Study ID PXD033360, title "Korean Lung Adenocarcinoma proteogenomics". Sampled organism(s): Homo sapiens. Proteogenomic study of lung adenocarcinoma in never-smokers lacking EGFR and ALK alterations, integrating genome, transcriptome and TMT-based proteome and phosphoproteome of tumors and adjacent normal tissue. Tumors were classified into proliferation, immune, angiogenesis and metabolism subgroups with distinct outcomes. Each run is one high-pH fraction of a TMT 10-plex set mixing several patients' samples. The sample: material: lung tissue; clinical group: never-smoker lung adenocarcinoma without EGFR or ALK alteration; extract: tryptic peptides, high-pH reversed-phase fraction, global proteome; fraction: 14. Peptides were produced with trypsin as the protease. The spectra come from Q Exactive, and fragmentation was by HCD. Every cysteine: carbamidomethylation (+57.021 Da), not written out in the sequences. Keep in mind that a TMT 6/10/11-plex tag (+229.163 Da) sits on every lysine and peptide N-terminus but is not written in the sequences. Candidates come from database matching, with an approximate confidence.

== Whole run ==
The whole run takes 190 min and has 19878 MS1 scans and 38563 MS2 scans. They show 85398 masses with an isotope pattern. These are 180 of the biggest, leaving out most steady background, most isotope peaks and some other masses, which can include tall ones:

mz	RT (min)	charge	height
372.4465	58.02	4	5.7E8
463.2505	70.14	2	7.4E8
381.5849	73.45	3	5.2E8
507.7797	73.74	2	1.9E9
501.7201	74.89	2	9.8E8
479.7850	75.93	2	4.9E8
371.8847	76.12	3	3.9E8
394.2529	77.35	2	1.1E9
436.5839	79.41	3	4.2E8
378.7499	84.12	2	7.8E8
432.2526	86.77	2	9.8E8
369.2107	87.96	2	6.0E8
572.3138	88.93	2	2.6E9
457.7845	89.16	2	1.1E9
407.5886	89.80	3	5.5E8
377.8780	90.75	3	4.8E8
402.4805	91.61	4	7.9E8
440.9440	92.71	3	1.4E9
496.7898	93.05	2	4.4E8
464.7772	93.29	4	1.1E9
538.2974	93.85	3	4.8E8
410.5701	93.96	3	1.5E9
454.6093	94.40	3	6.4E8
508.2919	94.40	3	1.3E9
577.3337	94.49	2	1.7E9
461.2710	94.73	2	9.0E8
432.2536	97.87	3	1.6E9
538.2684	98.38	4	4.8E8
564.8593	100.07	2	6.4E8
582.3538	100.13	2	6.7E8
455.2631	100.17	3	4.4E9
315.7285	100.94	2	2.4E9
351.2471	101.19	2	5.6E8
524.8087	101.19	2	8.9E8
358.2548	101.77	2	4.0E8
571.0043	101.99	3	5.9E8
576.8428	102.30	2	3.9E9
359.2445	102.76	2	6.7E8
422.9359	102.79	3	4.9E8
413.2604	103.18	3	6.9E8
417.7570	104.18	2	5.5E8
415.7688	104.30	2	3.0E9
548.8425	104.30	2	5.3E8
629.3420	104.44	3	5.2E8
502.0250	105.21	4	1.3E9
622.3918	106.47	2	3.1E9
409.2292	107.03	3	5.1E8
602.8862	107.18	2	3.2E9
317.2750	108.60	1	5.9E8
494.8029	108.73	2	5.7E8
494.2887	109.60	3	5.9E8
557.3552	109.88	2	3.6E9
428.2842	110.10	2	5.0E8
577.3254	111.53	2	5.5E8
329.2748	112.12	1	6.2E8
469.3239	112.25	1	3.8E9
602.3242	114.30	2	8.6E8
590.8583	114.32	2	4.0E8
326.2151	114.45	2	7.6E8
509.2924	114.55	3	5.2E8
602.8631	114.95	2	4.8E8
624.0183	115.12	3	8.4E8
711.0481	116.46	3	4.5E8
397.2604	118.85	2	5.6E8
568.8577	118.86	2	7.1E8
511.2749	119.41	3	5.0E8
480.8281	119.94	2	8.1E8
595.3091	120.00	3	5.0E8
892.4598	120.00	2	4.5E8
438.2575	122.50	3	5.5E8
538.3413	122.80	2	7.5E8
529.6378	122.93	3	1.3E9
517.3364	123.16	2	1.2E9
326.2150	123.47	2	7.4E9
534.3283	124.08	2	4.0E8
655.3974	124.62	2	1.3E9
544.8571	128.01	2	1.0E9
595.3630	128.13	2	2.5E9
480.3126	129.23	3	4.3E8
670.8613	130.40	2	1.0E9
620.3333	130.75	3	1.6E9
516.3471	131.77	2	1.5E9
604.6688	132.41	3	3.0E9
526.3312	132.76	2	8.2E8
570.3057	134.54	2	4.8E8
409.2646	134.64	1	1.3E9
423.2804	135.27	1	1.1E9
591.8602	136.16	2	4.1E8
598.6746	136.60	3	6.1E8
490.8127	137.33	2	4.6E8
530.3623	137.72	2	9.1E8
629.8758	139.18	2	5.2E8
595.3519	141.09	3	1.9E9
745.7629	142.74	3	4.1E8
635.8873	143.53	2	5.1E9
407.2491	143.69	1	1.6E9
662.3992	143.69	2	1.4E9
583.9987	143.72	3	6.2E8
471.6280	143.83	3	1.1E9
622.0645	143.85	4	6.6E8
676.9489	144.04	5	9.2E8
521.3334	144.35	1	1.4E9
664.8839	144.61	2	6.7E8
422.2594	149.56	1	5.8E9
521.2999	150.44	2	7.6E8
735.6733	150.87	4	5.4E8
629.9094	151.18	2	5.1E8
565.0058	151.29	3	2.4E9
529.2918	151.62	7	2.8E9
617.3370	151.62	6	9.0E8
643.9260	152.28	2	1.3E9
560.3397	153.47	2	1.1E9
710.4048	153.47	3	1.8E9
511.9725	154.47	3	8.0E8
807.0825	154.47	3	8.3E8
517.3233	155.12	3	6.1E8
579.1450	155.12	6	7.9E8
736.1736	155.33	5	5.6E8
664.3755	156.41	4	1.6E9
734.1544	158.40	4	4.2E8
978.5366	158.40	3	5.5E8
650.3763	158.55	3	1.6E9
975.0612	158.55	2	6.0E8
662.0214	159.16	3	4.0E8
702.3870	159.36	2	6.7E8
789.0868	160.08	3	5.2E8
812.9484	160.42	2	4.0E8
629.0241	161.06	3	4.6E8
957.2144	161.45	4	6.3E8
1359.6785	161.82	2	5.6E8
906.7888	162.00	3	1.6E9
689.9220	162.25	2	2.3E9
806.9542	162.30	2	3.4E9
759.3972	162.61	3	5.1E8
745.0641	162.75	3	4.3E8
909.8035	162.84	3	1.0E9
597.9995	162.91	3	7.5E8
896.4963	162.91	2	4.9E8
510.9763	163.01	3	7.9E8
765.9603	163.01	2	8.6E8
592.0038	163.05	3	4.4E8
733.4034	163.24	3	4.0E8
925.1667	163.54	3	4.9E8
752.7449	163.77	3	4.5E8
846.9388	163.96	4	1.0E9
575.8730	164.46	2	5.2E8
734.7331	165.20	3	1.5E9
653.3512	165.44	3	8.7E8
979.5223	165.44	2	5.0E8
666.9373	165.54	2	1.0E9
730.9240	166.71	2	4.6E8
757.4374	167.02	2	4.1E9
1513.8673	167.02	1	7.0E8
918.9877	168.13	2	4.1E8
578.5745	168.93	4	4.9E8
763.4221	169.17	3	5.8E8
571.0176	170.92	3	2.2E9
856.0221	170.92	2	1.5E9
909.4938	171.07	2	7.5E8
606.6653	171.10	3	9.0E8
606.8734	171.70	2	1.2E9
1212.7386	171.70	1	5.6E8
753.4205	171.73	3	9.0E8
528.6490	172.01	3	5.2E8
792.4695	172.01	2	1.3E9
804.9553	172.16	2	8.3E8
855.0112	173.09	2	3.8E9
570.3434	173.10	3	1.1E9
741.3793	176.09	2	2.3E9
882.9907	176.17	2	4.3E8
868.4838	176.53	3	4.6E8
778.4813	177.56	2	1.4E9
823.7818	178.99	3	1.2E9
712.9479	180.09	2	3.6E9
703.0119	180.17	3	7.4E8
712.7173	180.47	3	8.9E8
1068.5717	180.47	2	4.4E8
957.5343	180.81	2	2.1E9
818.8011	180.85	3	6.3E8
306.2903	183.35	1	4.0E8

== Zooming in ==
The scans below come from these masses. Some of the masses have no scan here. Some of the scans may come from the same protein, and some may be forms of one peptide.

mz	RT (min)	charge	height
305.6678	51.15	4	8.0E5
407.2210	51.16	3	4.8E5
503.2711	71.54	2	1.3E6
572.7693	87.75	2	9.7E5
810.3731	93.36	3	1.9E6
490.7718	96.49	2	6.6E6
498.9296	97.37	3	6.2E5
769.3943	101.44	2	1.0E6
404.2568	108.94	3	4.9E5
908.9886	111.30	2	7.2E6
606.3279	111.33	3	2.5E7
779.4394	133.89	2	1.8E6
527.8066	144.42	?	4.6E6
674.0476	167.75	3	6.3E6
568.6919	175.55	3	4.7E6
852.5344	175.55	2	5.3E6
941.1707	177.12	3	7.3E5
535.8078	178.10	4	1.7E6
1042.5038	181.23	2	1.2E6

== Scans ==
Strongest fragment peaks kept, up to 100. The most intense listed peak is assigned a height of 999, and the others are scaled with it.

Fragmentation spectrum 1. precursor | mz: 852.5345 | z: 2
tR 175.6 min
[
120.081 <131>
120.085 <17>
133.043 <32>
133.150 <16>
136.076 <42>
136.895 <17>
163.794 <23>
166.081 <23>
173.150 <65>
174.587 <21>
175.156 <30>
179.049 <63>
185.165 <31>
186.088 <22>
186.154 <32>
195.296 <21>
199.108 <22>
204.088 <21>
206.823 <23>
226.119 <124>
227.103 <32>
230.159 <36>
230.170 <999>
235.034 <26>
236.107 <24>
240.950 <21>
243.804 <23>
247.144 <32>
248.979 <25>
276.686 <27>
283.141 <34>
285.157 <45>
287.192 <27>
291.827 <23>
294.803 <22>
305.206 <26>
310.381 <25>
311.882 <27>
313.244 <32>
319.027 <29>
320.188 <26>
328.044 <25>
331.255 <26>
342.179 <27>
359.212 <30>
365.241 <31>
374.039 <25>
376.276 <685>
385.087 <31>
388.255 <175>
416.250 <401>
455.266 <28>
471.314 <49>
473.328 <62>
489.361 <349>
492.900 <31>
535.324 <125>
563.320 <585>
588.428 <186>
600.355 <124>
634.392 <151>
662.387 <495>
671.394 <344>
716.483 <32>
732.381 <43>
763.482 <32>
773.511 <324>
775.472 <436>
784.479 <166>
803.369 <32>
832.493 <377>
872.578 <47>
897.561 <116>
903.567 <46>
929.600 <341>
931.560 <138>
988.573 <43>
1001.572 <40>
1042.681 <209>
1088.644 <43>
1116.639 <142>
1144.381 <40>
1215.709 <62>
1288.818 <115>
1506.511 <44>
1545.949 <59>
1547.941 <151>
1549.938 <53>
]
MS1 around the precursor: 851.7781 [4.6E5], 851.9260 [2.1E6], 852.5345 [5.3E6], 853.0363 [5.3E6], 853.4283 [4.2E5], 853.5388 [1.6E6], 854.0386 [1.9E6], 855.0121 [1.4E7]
Call: WFVLGVGQVIK, probability 99%
Identified fragments:
- intact tag, 230.170
- y(1), 376.276
- b(2), 563.320
- b(3), 662.387
- b(4), 775.472
- b(1), 416.250
- b(5), 832.493
- y(2), 489.361
- y(7), 929.600
- y(5), 773.511
- y(8), 1042.681
- y(3), 588.428
- a(1), 388.255
- a(3), 634.392
- b(8), 1116.639
- b(6), 931.560
- immonium F, 120.081
- a(2), 535.324
- y(10), 1288.818
- b(9), 1215.709
- y(6), 872.578
- a(6), 903.567
- internal VGQ, 285.157
- a(8), 1088.644
- b(7), 988.573
- internal FV, 247.144
- y(4), 716.483
- internal GVGQ, 342.179
- internal GQ, 186.088

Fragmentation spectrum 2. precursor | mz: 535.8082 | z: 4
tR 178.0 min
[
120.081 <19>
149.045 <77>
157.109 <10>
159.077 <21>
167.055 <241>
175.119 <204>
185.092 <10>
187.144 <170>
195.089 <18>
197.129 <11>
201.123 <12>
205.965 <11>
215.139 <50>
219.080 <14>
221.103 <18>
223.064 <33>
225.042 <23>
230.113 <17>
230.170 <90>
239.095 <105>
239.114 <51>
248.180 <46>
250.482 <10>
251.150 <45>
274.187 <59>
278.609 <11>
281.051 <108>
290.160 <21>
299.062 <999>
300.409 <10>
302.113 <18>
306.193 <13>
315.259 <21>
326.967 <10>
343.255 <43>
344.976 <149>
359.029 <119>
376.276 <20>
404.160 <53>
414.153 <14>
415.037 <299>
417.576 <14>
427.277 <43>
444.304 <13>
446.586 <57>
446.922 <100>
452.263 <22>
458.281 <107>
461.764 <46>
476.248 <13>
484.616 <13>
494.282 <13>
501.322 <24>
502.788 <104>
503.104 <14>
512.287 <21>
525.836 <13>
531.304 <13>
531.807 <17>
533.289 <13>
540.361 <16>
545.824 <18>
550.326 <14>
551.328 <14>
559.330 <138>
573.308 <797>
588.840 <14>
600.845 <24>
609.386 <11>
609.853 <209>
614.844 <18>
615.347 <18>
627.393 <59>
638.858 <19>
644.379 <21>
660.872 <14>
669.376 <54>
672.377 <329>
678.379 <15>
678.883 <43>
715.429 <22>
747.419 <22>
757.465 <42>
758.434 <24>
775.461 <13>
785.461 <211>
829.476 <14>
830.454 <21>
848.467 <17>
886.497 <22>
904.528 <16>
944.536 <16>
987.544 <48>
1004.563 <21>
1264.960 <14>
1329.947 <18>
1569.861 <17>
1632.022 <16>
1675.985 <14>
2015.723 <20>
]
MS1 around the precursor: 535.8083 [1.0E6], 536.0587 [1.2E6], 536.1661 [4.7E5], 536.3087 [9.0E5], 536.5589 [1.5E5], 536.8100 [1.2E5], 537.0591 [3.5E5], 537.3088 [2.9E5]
Call: IDDVLHTLTGAMSLLRR, probability 99%
Identified fragments:
- b(3), 573.308
- b(4), 672.377
- b(5), 785.461
- y(11)^2, 609.853
- y(1), 175.119
- internal TL-CO, 187.144
- y(10)^2, 559.330
- b(2), 458.281
- y(9)^2, 502.788
- intact tag, 230.170
- y(5)-NH3, 627.393
- y(12)-H2O^2, 669.376
- internal HT, 239.114
- internal TL, 215.139
- y(9)-NH3, 987.544
- b(6)^2, 461.764
- internal LH, 251.150
- b(1), 343.255
- y(3)-NH3, 427.277
- a(5), 757.465
- y(11)-H2O^2, 600.845
- y(6)-NH3, 758.434
- y(8)-NH3, 886.497
- y(8)^2, 452.263
- a(4), 644.379
- internal TG, 159.077
- a(1), 315.259
- b(7)^2, 512.287
- y(9), 1004.563
- b(10)-H2O^2, 638.858
- internal HT-H2O, 221.103
- internal TGA, 230.113
- y(4)-NH3, 540.361
- y(12)^2, 678.379
- y(7)-NH3, 829.476
- internal MS, 219.080
- y(10)-H2O^2, 550.326
- p-H2O^4, 531.304
- y(6), 775.461
- y(3), 444.304
- internal SL, 201.123
- internal TL-H2O, 197.129
- y(1)-H2O, 157.109

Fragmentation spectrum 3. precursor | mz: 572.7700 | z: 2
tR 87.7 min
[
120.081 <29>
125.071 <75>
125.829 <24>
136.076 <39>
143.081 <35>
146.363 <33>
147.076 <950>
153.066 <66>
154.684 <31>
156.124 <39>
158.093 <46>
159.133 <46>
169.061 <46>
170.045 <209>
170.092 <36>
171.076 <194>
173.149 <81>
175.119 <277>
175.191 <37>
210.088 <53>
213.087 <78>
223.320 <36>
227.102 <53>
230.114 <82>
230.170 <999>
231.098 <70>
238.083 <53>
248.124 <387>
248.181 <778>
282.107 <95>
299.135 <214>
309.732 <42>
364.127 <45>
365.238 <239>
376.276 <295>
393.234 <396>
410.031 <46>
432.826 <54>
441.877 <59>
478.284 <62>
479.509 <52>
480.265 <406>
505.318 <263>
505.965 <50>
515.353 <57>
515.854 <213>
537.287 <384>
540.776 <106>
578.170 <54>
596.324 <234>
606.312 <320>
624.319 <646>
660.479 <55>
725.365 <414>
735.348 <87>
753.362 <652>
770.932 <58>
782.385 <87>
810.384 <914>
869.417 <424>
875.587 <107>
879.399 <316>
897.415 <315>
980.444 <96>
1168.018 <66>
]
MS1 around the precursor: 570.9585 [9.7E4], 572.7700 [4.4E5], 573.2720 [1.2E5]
Call: YSGSEGSTQ, probability 99%
Identified fragments:
- intact tag, 230.170
- y(1), 147.076
- b(6), 810.384
- b(5), 753.362
- b(4), 624.319
- a(7), 869.417
- a(5), 725.365
- b(2), 480.265
- b(1), 393.234
- y(2), 248.124
- b(3), 537.287
- b(4)-H2O, 606.312
- b(7)-H2O, 879.399
- b(7), 897.415
- a(1), 365.238
- a(4), 596.324
- b(8)-H2O, 980.444
- a(6), 782.385
- b(5)-H2O, 735.348
- y(2)-H2O, 230.114
- y(2)-NH3, 231.098
- immonium Y, 136.076

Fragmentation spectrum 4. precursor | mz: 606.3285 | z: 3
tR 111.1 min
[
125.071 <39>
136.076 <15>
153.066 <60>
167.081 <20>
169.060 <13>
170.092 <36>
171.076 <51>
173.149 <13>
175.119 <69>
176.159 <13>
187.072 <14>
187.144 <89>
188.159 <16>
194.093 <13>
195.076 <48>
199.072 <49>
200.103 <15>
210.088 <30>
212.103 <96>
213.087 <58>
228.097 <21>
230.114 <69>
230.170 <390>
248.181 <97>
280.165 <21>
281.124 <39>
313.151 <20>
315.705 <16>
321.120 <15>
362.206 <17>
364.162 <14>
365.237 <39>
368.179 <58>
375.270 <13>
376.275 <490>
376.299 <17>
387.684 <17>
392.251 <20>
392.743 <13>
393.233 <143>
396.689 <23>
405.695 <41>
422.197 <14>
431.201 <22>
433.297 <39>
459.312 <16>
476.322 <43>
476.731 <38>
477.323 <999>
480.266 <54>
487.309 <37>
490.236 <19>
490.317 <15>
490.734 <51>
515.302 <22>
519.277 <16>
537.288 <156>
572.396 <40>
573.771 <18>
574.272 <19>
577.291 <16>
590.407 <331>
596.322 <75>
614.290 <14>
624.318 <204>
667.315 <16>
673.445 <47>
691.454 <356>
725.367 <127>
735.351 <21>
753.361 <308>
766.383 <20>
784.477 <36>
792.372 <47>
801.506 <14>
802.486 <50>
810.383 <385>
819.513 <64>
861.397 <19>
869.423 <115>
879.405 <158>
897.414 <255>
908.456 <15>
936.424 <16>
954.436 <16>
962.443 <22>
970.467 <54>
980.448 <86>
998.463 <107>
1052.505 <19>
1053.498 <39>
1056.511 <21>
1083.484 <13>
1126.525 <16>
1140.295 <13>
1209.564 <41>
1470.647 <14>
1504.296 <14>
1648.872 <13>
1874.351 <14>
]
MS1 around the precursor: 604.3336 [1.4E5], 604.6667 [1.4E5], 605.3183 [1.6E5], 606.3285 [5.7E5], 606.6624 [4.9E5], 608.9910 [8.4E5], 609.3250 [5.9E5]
Compared with scan 3, this peptide measures about 672.44 Da heavier. Shared peaks include scan 3's b(1), b(2), b(3), b(4), b(5), b(6) and b(7). Moved by the same mass: scan 3's y(1) to 819.513 (y(5) here).
Call: YSGSEGSTQTLTK, probability 99%
Identified fragments:
- y(2), 477.323
- y(1), 376.275
- intact tag, 230.170
- b(6), 810.383
- y(4), 691.454
- y(3), 590.407
- b(5), 753.361
- b(7), 897.414
- b(4), 624.318
- b(7)-H2O, 879.405
- b(3), 537.288
- b(1), 393.233
- a(5), 725.367
- a(7), 869.423
- b(8), 998.463
- internal TQ-H2O, 212.103
- b(8)-H2O, 980.448
- a(4), 596.322
- internal TQ, 230.114
- y(5), 819.513
- a(8), 970.467
- b(2), 480.266
- y(5)-NH3, 802.486
- y(4)-H2O, 673.445
- b(6)-H2O, 792.372
- b(10)-H2O, 1209.564
- y(3)-H2O, 572.396
- a(1), 365.237
- b(5)-H2O, 735.351
- b(3)-H2O, 519.277
- b(9), 1126.525
- y(2)-H2O, 459.312
- immonium Y, 136.076
- internal EG, 187.072
- y(5)-H2O, 801.506
- internal EG-H2O, 169.060

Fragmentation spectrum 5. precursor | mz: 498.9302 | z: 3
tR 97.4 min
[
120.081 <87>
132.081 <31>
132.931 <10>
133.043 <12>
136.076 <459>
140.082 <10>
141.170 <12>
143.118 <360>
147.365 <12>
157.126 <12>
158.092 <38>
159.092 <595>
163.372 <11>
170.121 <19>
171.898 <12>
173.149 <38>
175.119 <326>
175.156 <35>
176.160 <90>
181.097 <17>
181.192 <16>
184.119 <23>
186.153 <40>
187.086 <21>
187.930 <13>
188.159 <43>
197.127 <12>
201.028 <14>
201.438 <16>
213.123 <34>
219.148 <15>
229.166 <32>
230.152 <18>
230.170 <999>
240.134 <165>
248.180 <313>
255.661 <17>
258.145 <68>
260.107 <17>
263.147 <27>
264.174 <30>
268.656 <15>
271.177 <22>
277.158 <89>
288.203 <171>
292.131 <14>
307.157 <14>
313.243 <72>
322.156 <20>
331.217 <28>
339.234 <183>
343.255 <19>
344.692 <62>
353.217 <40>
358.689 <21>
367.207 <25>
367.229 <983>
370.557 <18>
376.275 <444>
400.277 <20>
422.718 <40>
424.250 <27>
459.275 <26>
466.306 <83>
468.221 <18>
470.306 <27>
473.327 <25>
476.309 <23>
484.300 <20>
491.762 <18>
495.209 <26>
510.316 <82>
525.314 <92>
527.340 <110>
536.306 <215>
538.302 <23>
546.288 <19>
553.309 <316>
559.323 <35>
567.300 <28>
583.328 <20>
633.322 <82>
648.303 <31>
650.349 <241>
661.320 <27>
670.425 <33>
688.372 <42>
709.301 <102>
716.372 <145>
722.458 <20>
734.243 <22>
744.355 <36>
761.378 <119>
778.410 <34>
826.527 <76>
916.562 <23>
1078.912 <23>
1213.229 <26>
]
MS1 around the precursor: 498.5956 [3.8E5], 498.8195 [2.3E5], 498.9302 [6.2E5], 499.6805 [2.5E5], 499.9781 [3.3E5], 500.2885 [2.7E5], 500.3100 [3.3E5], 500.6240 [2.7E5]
Call: HWYQNCK via the M+1 peak, probability 95%
Identified fragments:
- intact tag, 230.170
- b(1), 367.229
- immonium W, 159.092
- immonium Y, 136.076
- y(1), 376.275
- b(2), 553.309
- y(3), 650.349
- y(2), 536.306
- a(1), 339.234
- b(3), 716.372
- y(4)-NH3, 761.378
- a(2), 525.314
- b(2)^2, 277.158
- y(3)-NH3, 633.322
- a(3), 688.372
- b(4)^2, 422.718
- y(4), 778.410
- b(1)^2, 184.119
- b(3)^2, 358.689
- y(2)^2, 268.656
- internal YQ, 292.131
- immonium C(cam), 133.043

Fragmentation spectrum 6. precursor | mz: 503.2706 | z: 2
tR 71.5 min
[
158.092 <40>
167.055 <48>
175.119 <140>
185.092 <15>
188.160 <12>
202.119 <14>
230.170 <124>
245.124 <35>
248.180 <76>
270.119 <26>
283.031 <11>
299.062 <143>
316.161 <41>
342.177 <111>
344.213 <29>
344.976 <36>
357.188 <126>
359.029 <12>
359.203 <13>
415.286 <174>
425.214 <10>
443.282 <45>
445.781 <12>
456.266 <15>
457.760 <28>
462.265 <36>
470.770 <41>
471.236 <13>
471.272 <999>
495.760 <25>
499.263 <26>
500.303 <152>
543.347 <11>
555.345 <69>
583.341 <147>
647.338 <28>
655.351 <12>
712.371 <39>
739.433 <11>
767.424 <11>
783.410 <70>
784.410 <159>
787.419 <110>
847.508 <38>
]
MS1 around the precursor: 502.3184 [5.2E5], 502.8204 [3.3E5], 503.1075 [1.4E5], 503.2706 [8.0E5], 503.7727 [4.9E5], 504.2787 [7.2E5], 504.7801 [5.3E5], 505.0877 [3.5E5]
Call: GGVGM(ox)PSR, probability 98%
Identified fragments:
- p-CH4SO^2, 471.272
- a(3), 415.286
- b(4), 500.303
- b(5)-CH4SO, 583.341
- y(1), 175.119
- intact tag, 230.170
- y(3)-NH3, 342.177
- b(3), 443.282
- y(1)-NH3, 158.092
- y(2)-NH3, 245.124
- b(2), 344.213
- b(5), 647.338
- y(5)-CH4SO, 499.263
- y(3), 359.203
- y(7)-CH4SO, 655.351
- b(7)-CH4SO, 767.424

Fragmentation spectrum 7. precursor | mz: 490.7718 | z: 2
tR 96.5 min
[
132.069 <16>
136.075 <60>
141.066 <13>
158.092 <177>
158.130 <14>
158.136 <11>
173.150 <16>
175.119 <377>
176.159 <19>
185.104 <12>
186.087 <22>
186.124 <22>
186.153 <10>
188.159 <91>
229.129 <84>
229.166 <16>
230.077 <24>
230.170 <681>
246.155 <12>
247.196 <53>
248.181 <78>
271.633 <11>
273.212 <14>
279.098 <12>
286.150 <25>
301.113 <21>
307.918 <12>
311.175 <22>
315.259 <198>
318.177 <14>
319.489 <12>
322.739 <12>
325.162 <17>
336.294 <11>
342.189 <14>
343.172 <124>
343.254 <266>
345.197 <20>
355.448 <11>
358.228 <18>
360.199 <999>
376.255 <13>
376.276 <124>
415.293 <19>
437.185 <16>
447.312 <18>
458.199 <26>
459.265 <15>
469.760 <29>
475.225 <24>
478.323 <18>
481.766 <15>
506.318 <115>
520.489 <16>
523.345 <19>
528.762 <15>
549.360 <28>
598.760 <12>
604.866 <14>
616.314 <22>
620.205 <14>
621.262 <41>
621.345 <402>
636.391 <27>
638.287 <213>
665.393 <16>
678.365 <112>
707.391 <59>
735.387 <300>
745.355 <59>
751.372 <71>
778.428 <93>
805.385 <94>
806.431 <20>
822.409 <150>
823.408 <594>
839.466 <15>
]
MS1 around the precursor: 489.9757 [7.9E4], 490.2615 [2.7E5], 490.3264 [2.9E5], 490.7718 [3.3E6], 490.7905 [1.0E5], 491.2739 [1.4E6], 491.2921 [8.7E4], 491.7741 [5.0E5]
Call: IYDGGAR, probability 99%
Identified fragments:
- y(4), 360.199
- intact tag, 230.170
- b(3), 621.345
- y(1), 175.119
- b(5), 735.387
- b(1), 343.254
- y(6), 638.287
- a(1), 315.259
- y(1)-NH3, 158.092
- y(4)-NH3, 343.172
- b(2), 506.318
- b(4), 678.365
- a(6), 778.428
- y(2)-NH3, 229.129
- immonium Y, 136.075
- a(5), 707.391
- y(6)-NH3, 621.262
- y(5)-NH3, 458.199
- y(3)-NH3, 286.150
- internal DGG, 230.077
- y(5), 475.225
- internal GGA, 186.087
- internal DGGA, 301.113
- b(6), 806.431
- a(2), 478.323
- p-H2O^2, 481.766
- y(4)-H2O, 342.189
- y(2), 246.155
- internal YD, 279.098

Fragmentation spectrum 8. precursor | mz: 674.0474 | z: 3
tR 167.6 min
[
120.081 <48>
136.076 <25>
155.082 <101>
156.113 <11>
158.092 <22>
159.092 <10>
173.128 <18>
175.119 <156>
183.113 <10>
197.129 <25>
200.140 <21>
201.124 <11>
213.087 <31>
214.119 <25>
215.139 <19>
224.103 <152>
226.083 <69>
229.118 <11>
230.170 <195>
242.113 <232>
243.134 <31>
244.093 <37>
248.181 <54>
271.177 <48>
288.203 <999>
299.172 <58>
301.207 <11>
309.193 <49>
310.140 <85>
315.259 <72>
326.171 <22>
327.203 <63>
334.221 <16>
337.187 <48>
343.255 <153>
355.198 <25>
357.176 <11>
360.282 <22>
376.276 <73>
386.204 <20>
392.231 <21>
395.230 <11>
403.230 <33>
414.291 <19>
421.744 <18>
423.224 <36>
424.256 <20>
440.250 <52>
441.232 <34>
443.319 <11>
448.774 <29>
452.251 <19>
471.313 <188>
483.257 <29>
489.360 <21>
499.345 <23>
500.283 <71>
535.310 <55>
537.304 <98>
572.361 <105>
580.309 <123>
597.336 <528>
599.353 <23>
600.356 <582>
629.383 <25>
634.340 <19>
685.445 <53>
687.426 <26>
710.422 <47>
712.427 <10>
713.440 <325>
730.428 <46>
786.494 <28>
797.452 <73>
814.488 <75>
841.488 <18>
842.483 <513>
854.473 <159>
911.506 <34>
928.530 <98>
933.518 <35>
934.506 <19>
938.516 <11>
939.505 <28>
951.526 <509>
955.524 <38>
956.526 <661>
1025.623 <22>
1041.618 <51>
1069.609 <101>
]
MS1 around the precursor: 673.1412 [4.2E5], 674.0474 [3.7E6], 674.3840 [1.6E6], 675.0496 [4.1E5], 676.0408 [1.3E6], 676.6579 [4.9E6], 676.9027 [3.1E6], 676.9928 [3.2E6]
Call: IQELENLPGSLPPDLR, probability 99%
Identified fragments:
- y(2), 288.203
- b(6), 956.526
- b(3), 600.356
- y(5), 597.336
- b(5), 842.483
- y(9), 951.526
- b(4), 713.440
- internal PGS, 242.113
- intact tag, 230.170
- b(2), 471.313
- y(8), 854.473
- y(1), 175.119
- b(1), 343.255
- internal PGS-H2O, 224.103
- y(5)-NH3, 580.309
- a(3), 572.361
- b(7), 1069.609
- internal PG, 155.082
- a(6), 928.530
- internal PPD, 310.140
- a(5), 814.488
- y(7), 797.452
- a(1), 315.259
- y(4), 500.283
- internal EN-H2O, 226.083
- y(5)^2, 299.172
- a(4), 685.445
- a(7), 1041.618
- y(2)-NH3, 271.177
- y(6), 710.422
- internal EN, 244.093
- internal LPPD, 423.224
- y(9)-H2O, 933.518
- y(3), 403.230
- internal PD, 213.087
- internal EL, 243.134
- y(4)-NH3, 483.257
- b(6)-NH3, 939.505
- internal LPGS, 355.198
- y(1)-NH3, 158.092
- internal PDL, 326.171
- y(3)-NH3, 386.204
- internal EL-CO, 215.139
- y(9)-NH3, 934.506
- internal PGSLP, 452.251
- internal SL-CO, 173.128
- internal DL, 229.118
- a(2), 443.319
- internal SL, 201.124
- internal LEN, 357.176
- internal SLPP, 395.230
- b(6)-H2O, 938.516
- internal SL-H2O, 183.113

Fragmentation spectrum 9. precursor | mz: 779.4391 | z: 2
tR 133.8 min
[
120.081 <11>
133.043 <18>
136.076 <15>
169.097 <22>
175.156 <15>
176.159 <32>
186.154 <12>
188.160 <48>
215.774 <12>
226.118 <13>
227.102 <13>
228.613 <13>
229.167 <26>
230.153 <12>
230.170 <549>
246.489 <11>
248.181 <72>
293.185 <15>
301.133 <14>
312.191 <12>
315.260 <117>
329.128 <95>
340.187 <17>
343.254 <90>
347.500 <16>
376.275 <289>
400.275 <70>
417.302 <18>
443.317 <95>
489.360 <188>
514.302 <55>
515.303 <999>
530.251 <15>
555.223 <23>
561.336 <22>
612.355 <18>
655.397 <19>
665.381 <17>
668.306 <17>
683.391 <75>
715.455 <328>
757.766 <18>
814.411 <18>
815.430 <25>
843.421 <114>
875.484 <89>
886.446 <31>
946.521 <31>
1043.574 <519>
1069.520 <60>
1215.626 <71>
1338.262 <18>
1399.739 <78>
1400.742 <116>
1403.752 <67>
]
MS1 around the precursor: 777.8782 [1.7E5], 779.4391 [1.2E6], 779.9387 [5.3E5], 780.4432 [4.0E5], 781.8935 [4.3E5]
Call: LGDPACPEIK, probability 99%
Identified fragments:
- b(3), 515.303
- intact tag, 230.170
- y(7), 1043.574
- y(4), 715.455
- y(1), 376.275
- y(2), 489.360
- a(1), 315.260
- b(6), 843.421
- internal PAC, 329.128
- b(1), 343.254
- y(5), 875.484
- b(5), 683.391
- y(9), 1215.626
- b(2), 400.275
- b(8), 1069.520
- y(6), 946.521
- a(6), 815.430
- internal PACPE, 555.223
- internal PA, 169.097
- a(5), 655.397
- immonium C(cam), 133.043
- b(4), 612.355
- internal PACPEI, 668.306
- internal PEI, 340.187
- b(5)-H2O, 665.381
- internal PE, 227.102

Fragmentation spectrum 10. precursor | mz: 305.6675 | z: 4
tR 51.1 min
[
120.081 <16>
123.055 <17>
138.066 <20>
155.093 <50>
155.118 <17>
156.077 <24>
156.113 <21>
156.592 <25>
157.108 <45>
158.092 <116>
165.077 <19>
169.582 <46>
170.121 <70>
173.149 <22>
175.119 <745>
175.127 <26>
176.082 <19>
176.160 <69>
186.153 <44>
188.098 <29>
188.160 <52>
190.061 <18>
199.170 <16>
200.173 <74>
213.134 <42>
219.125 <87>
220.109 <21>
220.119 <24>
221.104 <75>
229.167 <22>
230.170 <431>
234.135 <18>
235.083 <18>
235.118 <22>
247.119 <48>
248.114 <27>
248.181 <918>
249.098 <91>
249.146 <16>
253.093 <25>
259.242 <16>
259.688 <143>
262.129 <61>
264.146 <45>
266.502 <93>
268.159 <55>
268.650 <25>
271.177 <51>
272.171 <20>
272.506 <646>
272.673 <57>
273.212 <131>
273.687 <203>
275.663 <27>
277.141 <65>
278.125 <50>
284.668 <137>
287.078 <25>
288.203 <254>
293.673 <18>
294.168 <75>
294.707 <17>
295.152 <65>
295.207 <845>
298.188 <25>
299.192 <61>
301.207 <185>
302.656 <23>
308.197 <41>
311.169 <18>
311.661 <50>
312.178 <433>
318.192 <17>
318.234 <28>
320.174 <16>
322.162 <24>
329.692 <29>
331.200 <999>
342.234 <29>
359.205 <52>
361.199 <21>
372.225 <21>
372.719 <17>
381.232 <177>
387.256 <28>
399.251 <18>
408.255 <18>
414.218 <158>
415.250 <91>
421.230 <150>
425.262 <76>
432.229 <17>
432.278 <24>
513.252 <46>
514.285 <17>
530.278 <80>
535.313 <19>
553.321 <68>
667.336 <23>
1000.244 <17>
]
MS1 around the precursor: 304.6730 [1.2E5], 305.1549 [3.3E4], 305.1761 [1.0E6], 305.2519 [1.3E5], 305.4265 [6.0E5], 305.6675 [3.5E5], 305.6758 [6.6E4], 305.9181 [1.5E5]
Call: ANDHQHIR, probability 99%
Identified fragments:
- y(1), 175.119
- intact tag, 230.170
- y(2), 288.203
- b(1), 301.207
- a(1), 273.212
- y(1)-NH3, 158.092
- b(2), 415.250
- b(3), 530.278
- y(3), 425.262
- y(4), 553.321
- y(2)-NH3, 271.177
- b(3)-NH3, 513.252
- y(1)-H2O, 157.108
- y(3)^2, 213.134
- a(2), 387.256
- y(4)-NH3^2, 268.650
- b(4), 667.336
- y(4)-H2O, 535.313

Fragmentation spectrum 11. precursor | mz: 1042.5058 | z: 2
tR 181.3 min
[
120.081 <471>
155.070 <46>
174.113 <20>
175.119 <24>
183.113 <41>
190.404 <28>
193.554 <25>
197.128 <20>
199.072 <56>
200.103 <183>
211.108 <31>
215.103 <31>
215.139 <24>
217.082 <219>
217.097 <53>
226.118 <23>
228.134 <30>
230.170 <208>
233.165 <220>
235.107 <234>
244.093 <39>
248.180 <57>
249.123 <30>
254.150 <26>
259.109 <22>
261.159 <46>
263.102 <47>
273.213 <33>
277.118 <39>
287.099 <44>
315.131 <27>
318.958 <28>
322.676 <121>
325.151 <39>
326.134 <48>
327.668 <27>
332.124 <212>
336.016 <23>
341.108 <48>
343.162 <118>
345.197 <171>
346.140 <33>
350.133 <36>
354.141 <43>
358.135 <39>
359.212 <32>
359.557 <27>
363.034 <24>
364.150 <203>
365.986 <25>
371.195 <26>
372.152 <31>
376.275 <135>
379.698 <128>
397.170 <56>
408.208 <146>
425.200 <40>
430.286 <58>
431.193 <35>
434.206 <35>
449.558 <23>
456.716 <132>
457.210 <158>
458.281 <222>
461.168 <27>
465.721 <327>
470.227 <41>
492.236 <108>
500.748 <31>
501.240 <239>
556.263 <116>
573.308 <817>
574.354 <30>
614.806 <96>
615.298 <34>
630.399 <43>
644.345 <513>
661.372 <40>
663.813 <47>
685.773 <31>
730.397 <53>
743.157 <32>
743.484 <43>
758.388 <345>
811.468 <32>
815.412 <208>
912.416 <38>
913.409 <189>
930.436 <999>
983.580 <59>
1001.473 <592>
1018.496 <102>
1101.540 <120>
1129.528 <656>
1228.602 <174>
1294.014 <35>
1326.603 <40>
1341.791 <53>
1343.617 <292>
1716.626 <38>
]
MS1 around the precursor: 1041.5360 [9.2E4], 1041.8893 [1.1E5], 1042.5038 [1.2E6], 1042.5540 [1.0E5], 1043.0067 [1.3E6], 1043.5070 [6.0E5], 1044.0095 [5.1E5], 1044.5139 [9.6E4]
Call: DLDANGDAQVDFSEFIV, probability 99%
Identified fragments:
- b(7), 930.436
- b(3), 573.308
- b(9), 1129.528
- b(8), 1001.473
- b(4), 644.345
- immonium F, 120.081
- b(5), 758.388
- b(11), 1343.617
- internal FS, 235.107
- b(2), 458.281
- internal FI-CO, 233.165
- internal SE, 217.082
- internal DFS-H2O, 332.124
- intact tag, 230.170
- b(6), 815.412
- internal FSE, 364.150
- b(7)-NH3, 913.409
- internal AQ, 200.103
- b(10), 1228.602
- b(1), 345.197
- a(9), 1101.540
- internal QVD, 343.162
- a(2), 430.286
- internal SE-H2O, 199.072
- internal FS-H2O, 217.097
- a(5), 730.397
- internal DF, 263.102
- internal FI, 261.159
- internal NGD, 287.099
- internal DANG, 358.135
- internal EF, 277.118
- internal GDA, 244.093
- internal DFS, 350.133
- internal FSE-H2O, 346.140
- internal GDAQ, 372.152
- internal VD, 215.103
- internal QV, 228.134
- internal EF-CO, 249.123
- internal DAQ, 315.131
- internal EF-H2O, 259.109

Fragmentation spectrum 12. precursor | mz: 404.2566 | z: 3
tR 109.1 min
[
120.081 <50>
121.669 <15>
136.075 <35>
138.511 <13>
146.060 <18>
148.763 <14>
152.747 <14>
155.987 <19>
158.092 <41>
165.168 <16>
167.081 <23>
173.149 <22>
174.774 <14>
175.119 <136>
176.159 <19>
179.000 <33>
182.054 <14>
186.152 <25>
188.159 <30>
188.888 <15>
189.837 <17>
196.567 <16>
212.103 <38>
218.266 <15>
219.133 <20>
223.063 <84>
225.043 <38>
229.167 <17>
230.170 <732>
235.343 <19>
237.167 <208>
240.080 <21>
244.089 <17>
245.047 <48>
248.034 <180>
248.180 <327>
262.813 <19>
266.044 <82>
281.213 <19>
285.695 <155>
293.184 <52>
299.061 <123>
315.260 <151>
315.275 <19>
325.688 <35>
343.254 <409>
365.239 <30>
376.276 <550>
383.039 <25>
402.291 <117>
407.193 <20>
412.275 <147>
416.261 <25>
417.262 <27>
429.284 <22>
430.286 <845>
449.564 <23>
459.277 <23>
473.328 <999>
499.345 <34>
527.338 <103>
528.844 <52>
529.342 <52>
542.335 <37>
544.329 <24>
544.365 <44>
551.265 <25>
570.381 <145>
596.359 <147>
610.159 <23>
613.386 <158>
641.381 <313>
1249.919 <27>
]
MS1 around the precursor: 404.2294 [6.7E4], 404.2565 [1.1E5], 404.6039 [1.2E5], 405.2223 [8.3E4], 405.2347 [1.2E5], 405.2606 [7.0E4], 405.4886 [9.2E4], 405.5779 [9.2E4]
Call: LSPNPPK, probability 98%
Identified fragments:
- y(2), 473.328
- b(2), 430.286
- intact tag, 230.170
- y(1), 376.276
- b(1), 343.254
- b(4), 641.381
- y(2)^2, 237.167
- a(4), 613.386
- y(3)^2, 285.695
- a(1), 315.260
- b(2)-H2O, 412.275
- y(3), 570.381
- a(2), 402.291
- b(3), 527.338
- internal PN, 212.103
- a(3), 499.345

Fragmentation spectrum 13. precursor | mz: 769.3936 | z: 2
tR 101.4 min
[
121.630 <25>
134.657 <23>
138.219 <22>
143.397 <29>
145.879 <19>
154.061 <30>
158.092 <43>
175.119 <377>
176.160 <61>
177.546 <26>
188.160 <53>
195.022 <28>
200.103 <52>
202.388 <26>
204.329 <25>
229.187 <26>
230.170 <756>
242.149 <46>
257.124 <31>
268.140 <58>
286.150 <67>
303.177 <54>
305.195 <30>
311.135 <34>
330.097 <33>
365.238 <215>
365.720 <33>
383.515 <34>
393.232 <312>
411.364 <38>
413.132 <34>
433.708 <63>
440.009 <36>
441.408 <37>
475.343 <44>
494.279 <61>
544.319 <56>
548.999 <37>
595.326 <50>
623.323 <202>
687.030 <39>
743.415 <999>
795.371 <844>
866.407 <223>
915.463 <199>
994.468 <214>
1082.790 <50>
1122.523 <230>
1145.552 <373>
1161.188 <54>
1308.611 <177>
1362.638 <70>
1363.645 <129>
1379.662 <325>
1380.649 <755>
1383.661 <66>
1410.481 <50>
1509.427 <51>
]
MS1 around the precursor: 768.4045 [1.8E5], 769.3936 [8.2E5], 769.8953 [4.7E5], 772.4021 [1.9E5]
Call: YTEGDAQQLQR, probability 99%
Identified fragments:
- y(6), 743.415
- b(5), 795.371
- intact tag, 230.170
- y(1), 175.119
- y(10), 1145.552
- b(1), 393.232
- b(8), 1122.523
- b(6), 866.407
- a(1), 365.238
- b(7), 994.468
- b(3), 623.323
- y(8), 915.463
- y(2)-NH3, 286.150
- b(2), 494.279
- y(4), 544.319
- y(2), 303.177
- internal AQ, 200.103
- a(3), 595.326
- internal QL, 242.149
- y(1)-NH3, 158.092
- internal QQ, 257.124

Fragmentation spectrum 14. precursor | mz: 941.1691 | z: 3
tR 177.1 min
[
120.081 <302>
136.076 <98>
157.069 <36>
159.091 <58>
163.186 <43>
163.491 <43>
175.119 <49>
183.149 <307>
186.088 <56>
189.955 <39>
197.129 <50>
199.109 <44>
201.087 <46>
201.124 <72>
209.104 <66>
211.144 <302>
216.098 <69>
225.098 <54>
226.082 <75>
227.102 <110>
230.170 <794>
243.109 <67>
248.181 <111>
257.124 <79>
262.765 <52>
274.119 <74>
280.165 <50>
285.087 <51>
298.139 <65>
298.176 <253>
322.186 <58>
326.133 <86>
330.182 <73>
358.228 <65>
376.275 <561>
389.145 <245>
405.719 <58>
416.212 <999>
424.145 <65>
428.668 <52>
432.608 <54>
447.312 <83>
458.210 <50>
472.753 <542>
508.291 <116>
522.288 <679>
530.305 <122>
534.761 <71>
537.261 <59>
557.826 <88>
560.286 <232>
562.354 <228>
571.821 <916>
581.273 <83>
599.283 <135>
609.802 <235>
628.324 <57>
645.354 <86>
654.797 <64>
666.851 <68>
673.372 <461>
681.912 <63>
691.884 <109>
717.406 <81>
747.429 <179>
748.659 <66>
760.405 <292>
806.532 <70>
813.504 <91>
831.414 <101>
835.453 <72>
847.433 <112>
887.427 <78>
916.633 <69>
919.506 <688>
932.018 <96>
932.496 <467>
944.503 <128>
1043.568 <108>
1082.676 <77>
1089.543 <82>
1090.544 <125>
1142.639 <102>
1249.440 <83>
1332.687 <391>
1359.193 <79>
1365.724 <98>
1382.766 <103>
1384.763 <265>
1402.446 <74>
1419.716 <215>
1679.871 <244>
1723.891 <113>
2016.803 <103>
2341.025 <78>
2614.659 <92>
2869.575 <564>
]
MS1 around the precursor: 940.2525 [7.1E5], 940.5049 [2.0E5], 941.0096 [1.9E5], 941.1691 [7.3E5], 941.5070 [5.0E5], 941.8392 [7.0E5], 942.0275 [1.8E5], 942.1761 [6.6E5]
Call: GRSDADLVVFLSPLTTFQDQLNR, probability 90%
Identified fragments:
- b(6)^2, 416.212
- b(9)^2, 571.821
- intact tag, 230.170
- b(8)^2, 522.288
- b(7)^2, 472.753
- y(11), 1332.687
- immonium F, 120.081
- b(11)-H2O, 1384.763
- internal LSP, 298.176
- y(14), 1679.871
- y(10)-NH3^2, 609.802
- y(12), 1419.716
- b(7), 944.503
- y(4), 530.305
- b(8), 1043.568
- b(9), 1142.639
- b(6), 831.414
- b(4), 645.354
- y(11)^2, 666.851
- b(4)-NH3, 628.324
- internal LSP-H2O, 280.165
- y(1), 175.119

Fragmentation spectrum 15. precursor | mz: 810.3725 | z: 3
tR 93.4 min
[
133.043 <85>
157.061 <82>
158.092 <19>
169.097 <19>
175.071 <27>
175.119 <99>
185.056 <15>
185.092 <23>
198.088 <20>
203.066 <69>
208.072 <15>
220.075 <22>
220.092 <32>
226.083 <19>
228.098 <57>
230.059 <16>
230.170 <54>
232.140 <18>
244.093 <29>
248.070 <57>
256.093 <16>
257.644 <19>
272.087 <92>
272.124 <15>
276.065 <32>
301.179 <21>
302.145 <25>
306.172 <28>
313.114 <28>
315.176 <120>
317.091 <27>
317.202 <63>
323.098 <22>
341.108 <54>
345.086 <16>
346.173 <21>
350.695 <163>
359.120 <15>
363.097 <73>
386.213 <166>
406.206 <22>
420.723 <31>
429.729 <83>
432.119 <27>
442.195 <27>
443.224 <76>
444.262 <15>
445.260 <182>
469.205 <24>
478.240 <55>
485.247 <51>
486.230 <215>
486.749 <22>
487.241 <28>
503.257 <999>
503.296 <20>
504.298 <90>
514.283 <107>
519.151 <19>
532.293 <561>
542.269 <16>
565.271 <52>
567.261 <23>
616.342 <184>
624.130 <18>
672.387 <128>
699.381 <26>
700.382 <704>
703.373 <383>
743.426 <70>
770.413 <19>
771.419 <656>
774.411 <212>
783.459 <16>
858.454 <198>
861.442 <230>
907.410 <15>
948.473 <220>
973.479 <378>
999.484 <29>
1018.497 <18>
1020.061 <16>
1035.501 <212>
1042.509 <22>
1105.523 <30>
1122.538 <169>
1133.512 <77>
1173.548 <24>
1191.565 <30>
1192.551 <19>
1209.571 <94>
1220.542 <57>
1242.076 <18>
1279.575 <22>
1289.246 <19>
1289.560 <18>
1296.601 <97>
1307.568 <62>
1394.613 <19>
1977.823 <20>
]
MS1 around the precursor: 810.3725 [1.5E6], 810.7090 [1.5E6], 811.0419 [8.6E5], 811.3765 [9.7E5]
Call: SQSPAASDCSSSSSSASLPSSGR, probability 99%
Identified fragments:
- y(5), 503.257
- b(5), 700.382
- b(6), 771.419
- b(3), 532.293
- y(7), 703.373
- b(8), 973.479
- y(9), 861.442
- y(10), 948.473
- y(5)-NH3, 486.230
- y(8), 774.411
- y(11), 1035.501
- b(7), 858.454
- y(6), 616.342
- b(2), 445.260
- y(12), 1122.538
- a(5), 672.387
- b(3)-H2O, 514.283
- y(1), 175.119
- y(14), 1296.601
- y(13), 1209.571
- a(3), 504.298
- immonium C(cam), 133.043
- internal SS-H2O, 157.061
- b(9), 1133.512
- internal SDC, 363.097
- a(6), 743.426
- internal SD, 203.066
- b(1), 317.202
- b(11), 1307.568
- b(10), 1220.542
- internal CS, 248.070
- intact tag, 230.170
- y(5)-H2O, 485.247
- internal DC, 276.065
- y(13)-H2O, 1191.565
- internal SS, 175.071
- internal PAASD, 442.195
- y(3)-NH3, 302.145
- internal SP, 185.092
- internal CS-CO, 220.075
- y(14)-NH3, 1279.575
- y(4), 406.206
- y(1)-NH3, 158.092
- y(13)-NH3, 1192.551
- b(12), 1394.613
- internal PA, 169.097
- y(2), 232.140
- b(11)-H2O, 1289.560
- internal CS-H2O, 230.059
- internal SDC-H2O, 345.086
- internal PSS, 272.124
- internal SD-H2O, 185.056

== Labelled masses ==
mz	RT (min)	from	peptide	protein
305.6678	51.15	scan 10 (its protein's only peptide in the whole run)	ANDHQHIR	GALT (rests on one peptide)
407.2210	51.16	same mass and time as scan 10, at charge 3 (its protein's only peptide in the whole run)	ANDHQHIR	GALT (rests on one peptide)
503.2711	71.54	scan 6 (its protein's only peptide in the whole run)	GGVGM(ox)PSR	ARHGEF1 (rests on one peptide)
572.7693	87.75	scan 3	YSGSEGSTQ	S100P
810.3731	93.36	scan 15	SQSPAASDCSSSSSSASLPSSGR	BAG3
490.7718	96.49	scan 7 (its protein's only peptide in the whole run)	IYDGGAR	CLDN18 (rests on one peptide)
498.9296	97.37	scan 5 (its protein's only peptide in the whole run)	HWYQNCK via the M+1 peak	OAS1 (rests on one peptide)
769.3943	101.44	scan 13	YTEGDAQQLQR	RAP1GAP
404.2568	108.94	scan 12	LSPNPPK	SMARCA2
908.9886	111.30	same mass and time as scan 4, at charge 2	YSGSEGSTQTLTK	S100P
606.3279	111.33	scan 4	YSGSEGSTQTLTK	S100P
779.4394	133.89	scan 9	LGDPACPEIK	RAP1GAP
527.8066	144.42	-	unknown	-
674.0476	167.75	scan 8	IQELENLPGSLPPDLR	SMARCA2
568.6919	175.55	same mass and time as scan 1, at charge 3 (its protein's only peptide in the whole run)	WFVLGVGQVIK	FKBP7 (rests on one peptide)
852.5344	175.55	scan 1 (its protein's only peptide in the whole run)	WFVLGVGQVIK	FKBP7 (rests on one peptide)
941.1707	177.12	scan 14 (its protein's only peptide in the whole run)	GRSDADLVVFLSPLTTFQDQLNR	OAS1 (rests on one peptide)
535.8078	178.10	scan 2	IDDVLHTLTGAMSLLRR	AFDN
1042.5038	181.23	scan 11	DLDANGDAQVDFSEFIV	S100P

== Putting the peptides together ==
- Scans 3, 4 and 11: 3 peptides of Protein S100-P (S100P, P25815). These scans cover residues 18-30 and 60-76 of its 95 residues.
- Scans 5 and 14: 2 peptides of 2'-5'-oligoadenylate synthase 1 (OAS1, P00973). These scans cover residues 72-94 and 214-220 of its 400 residues.
- Scans 8 and 12: 2 peptides of SWI/SNF-related matrix-associated actin-dependent regulator of chromatin subfamily A member 2 (SMARCA2, P51531). These scans cover residues 358-373 and 1376-1382 of its 1590 residues.
- Scans 9 and 13: 2 peptides of Rap1 GTPase-activating protein 1 (RAP1GAP, P47736). These scans cover residues 274-284 and 639-648 of its 663 residues.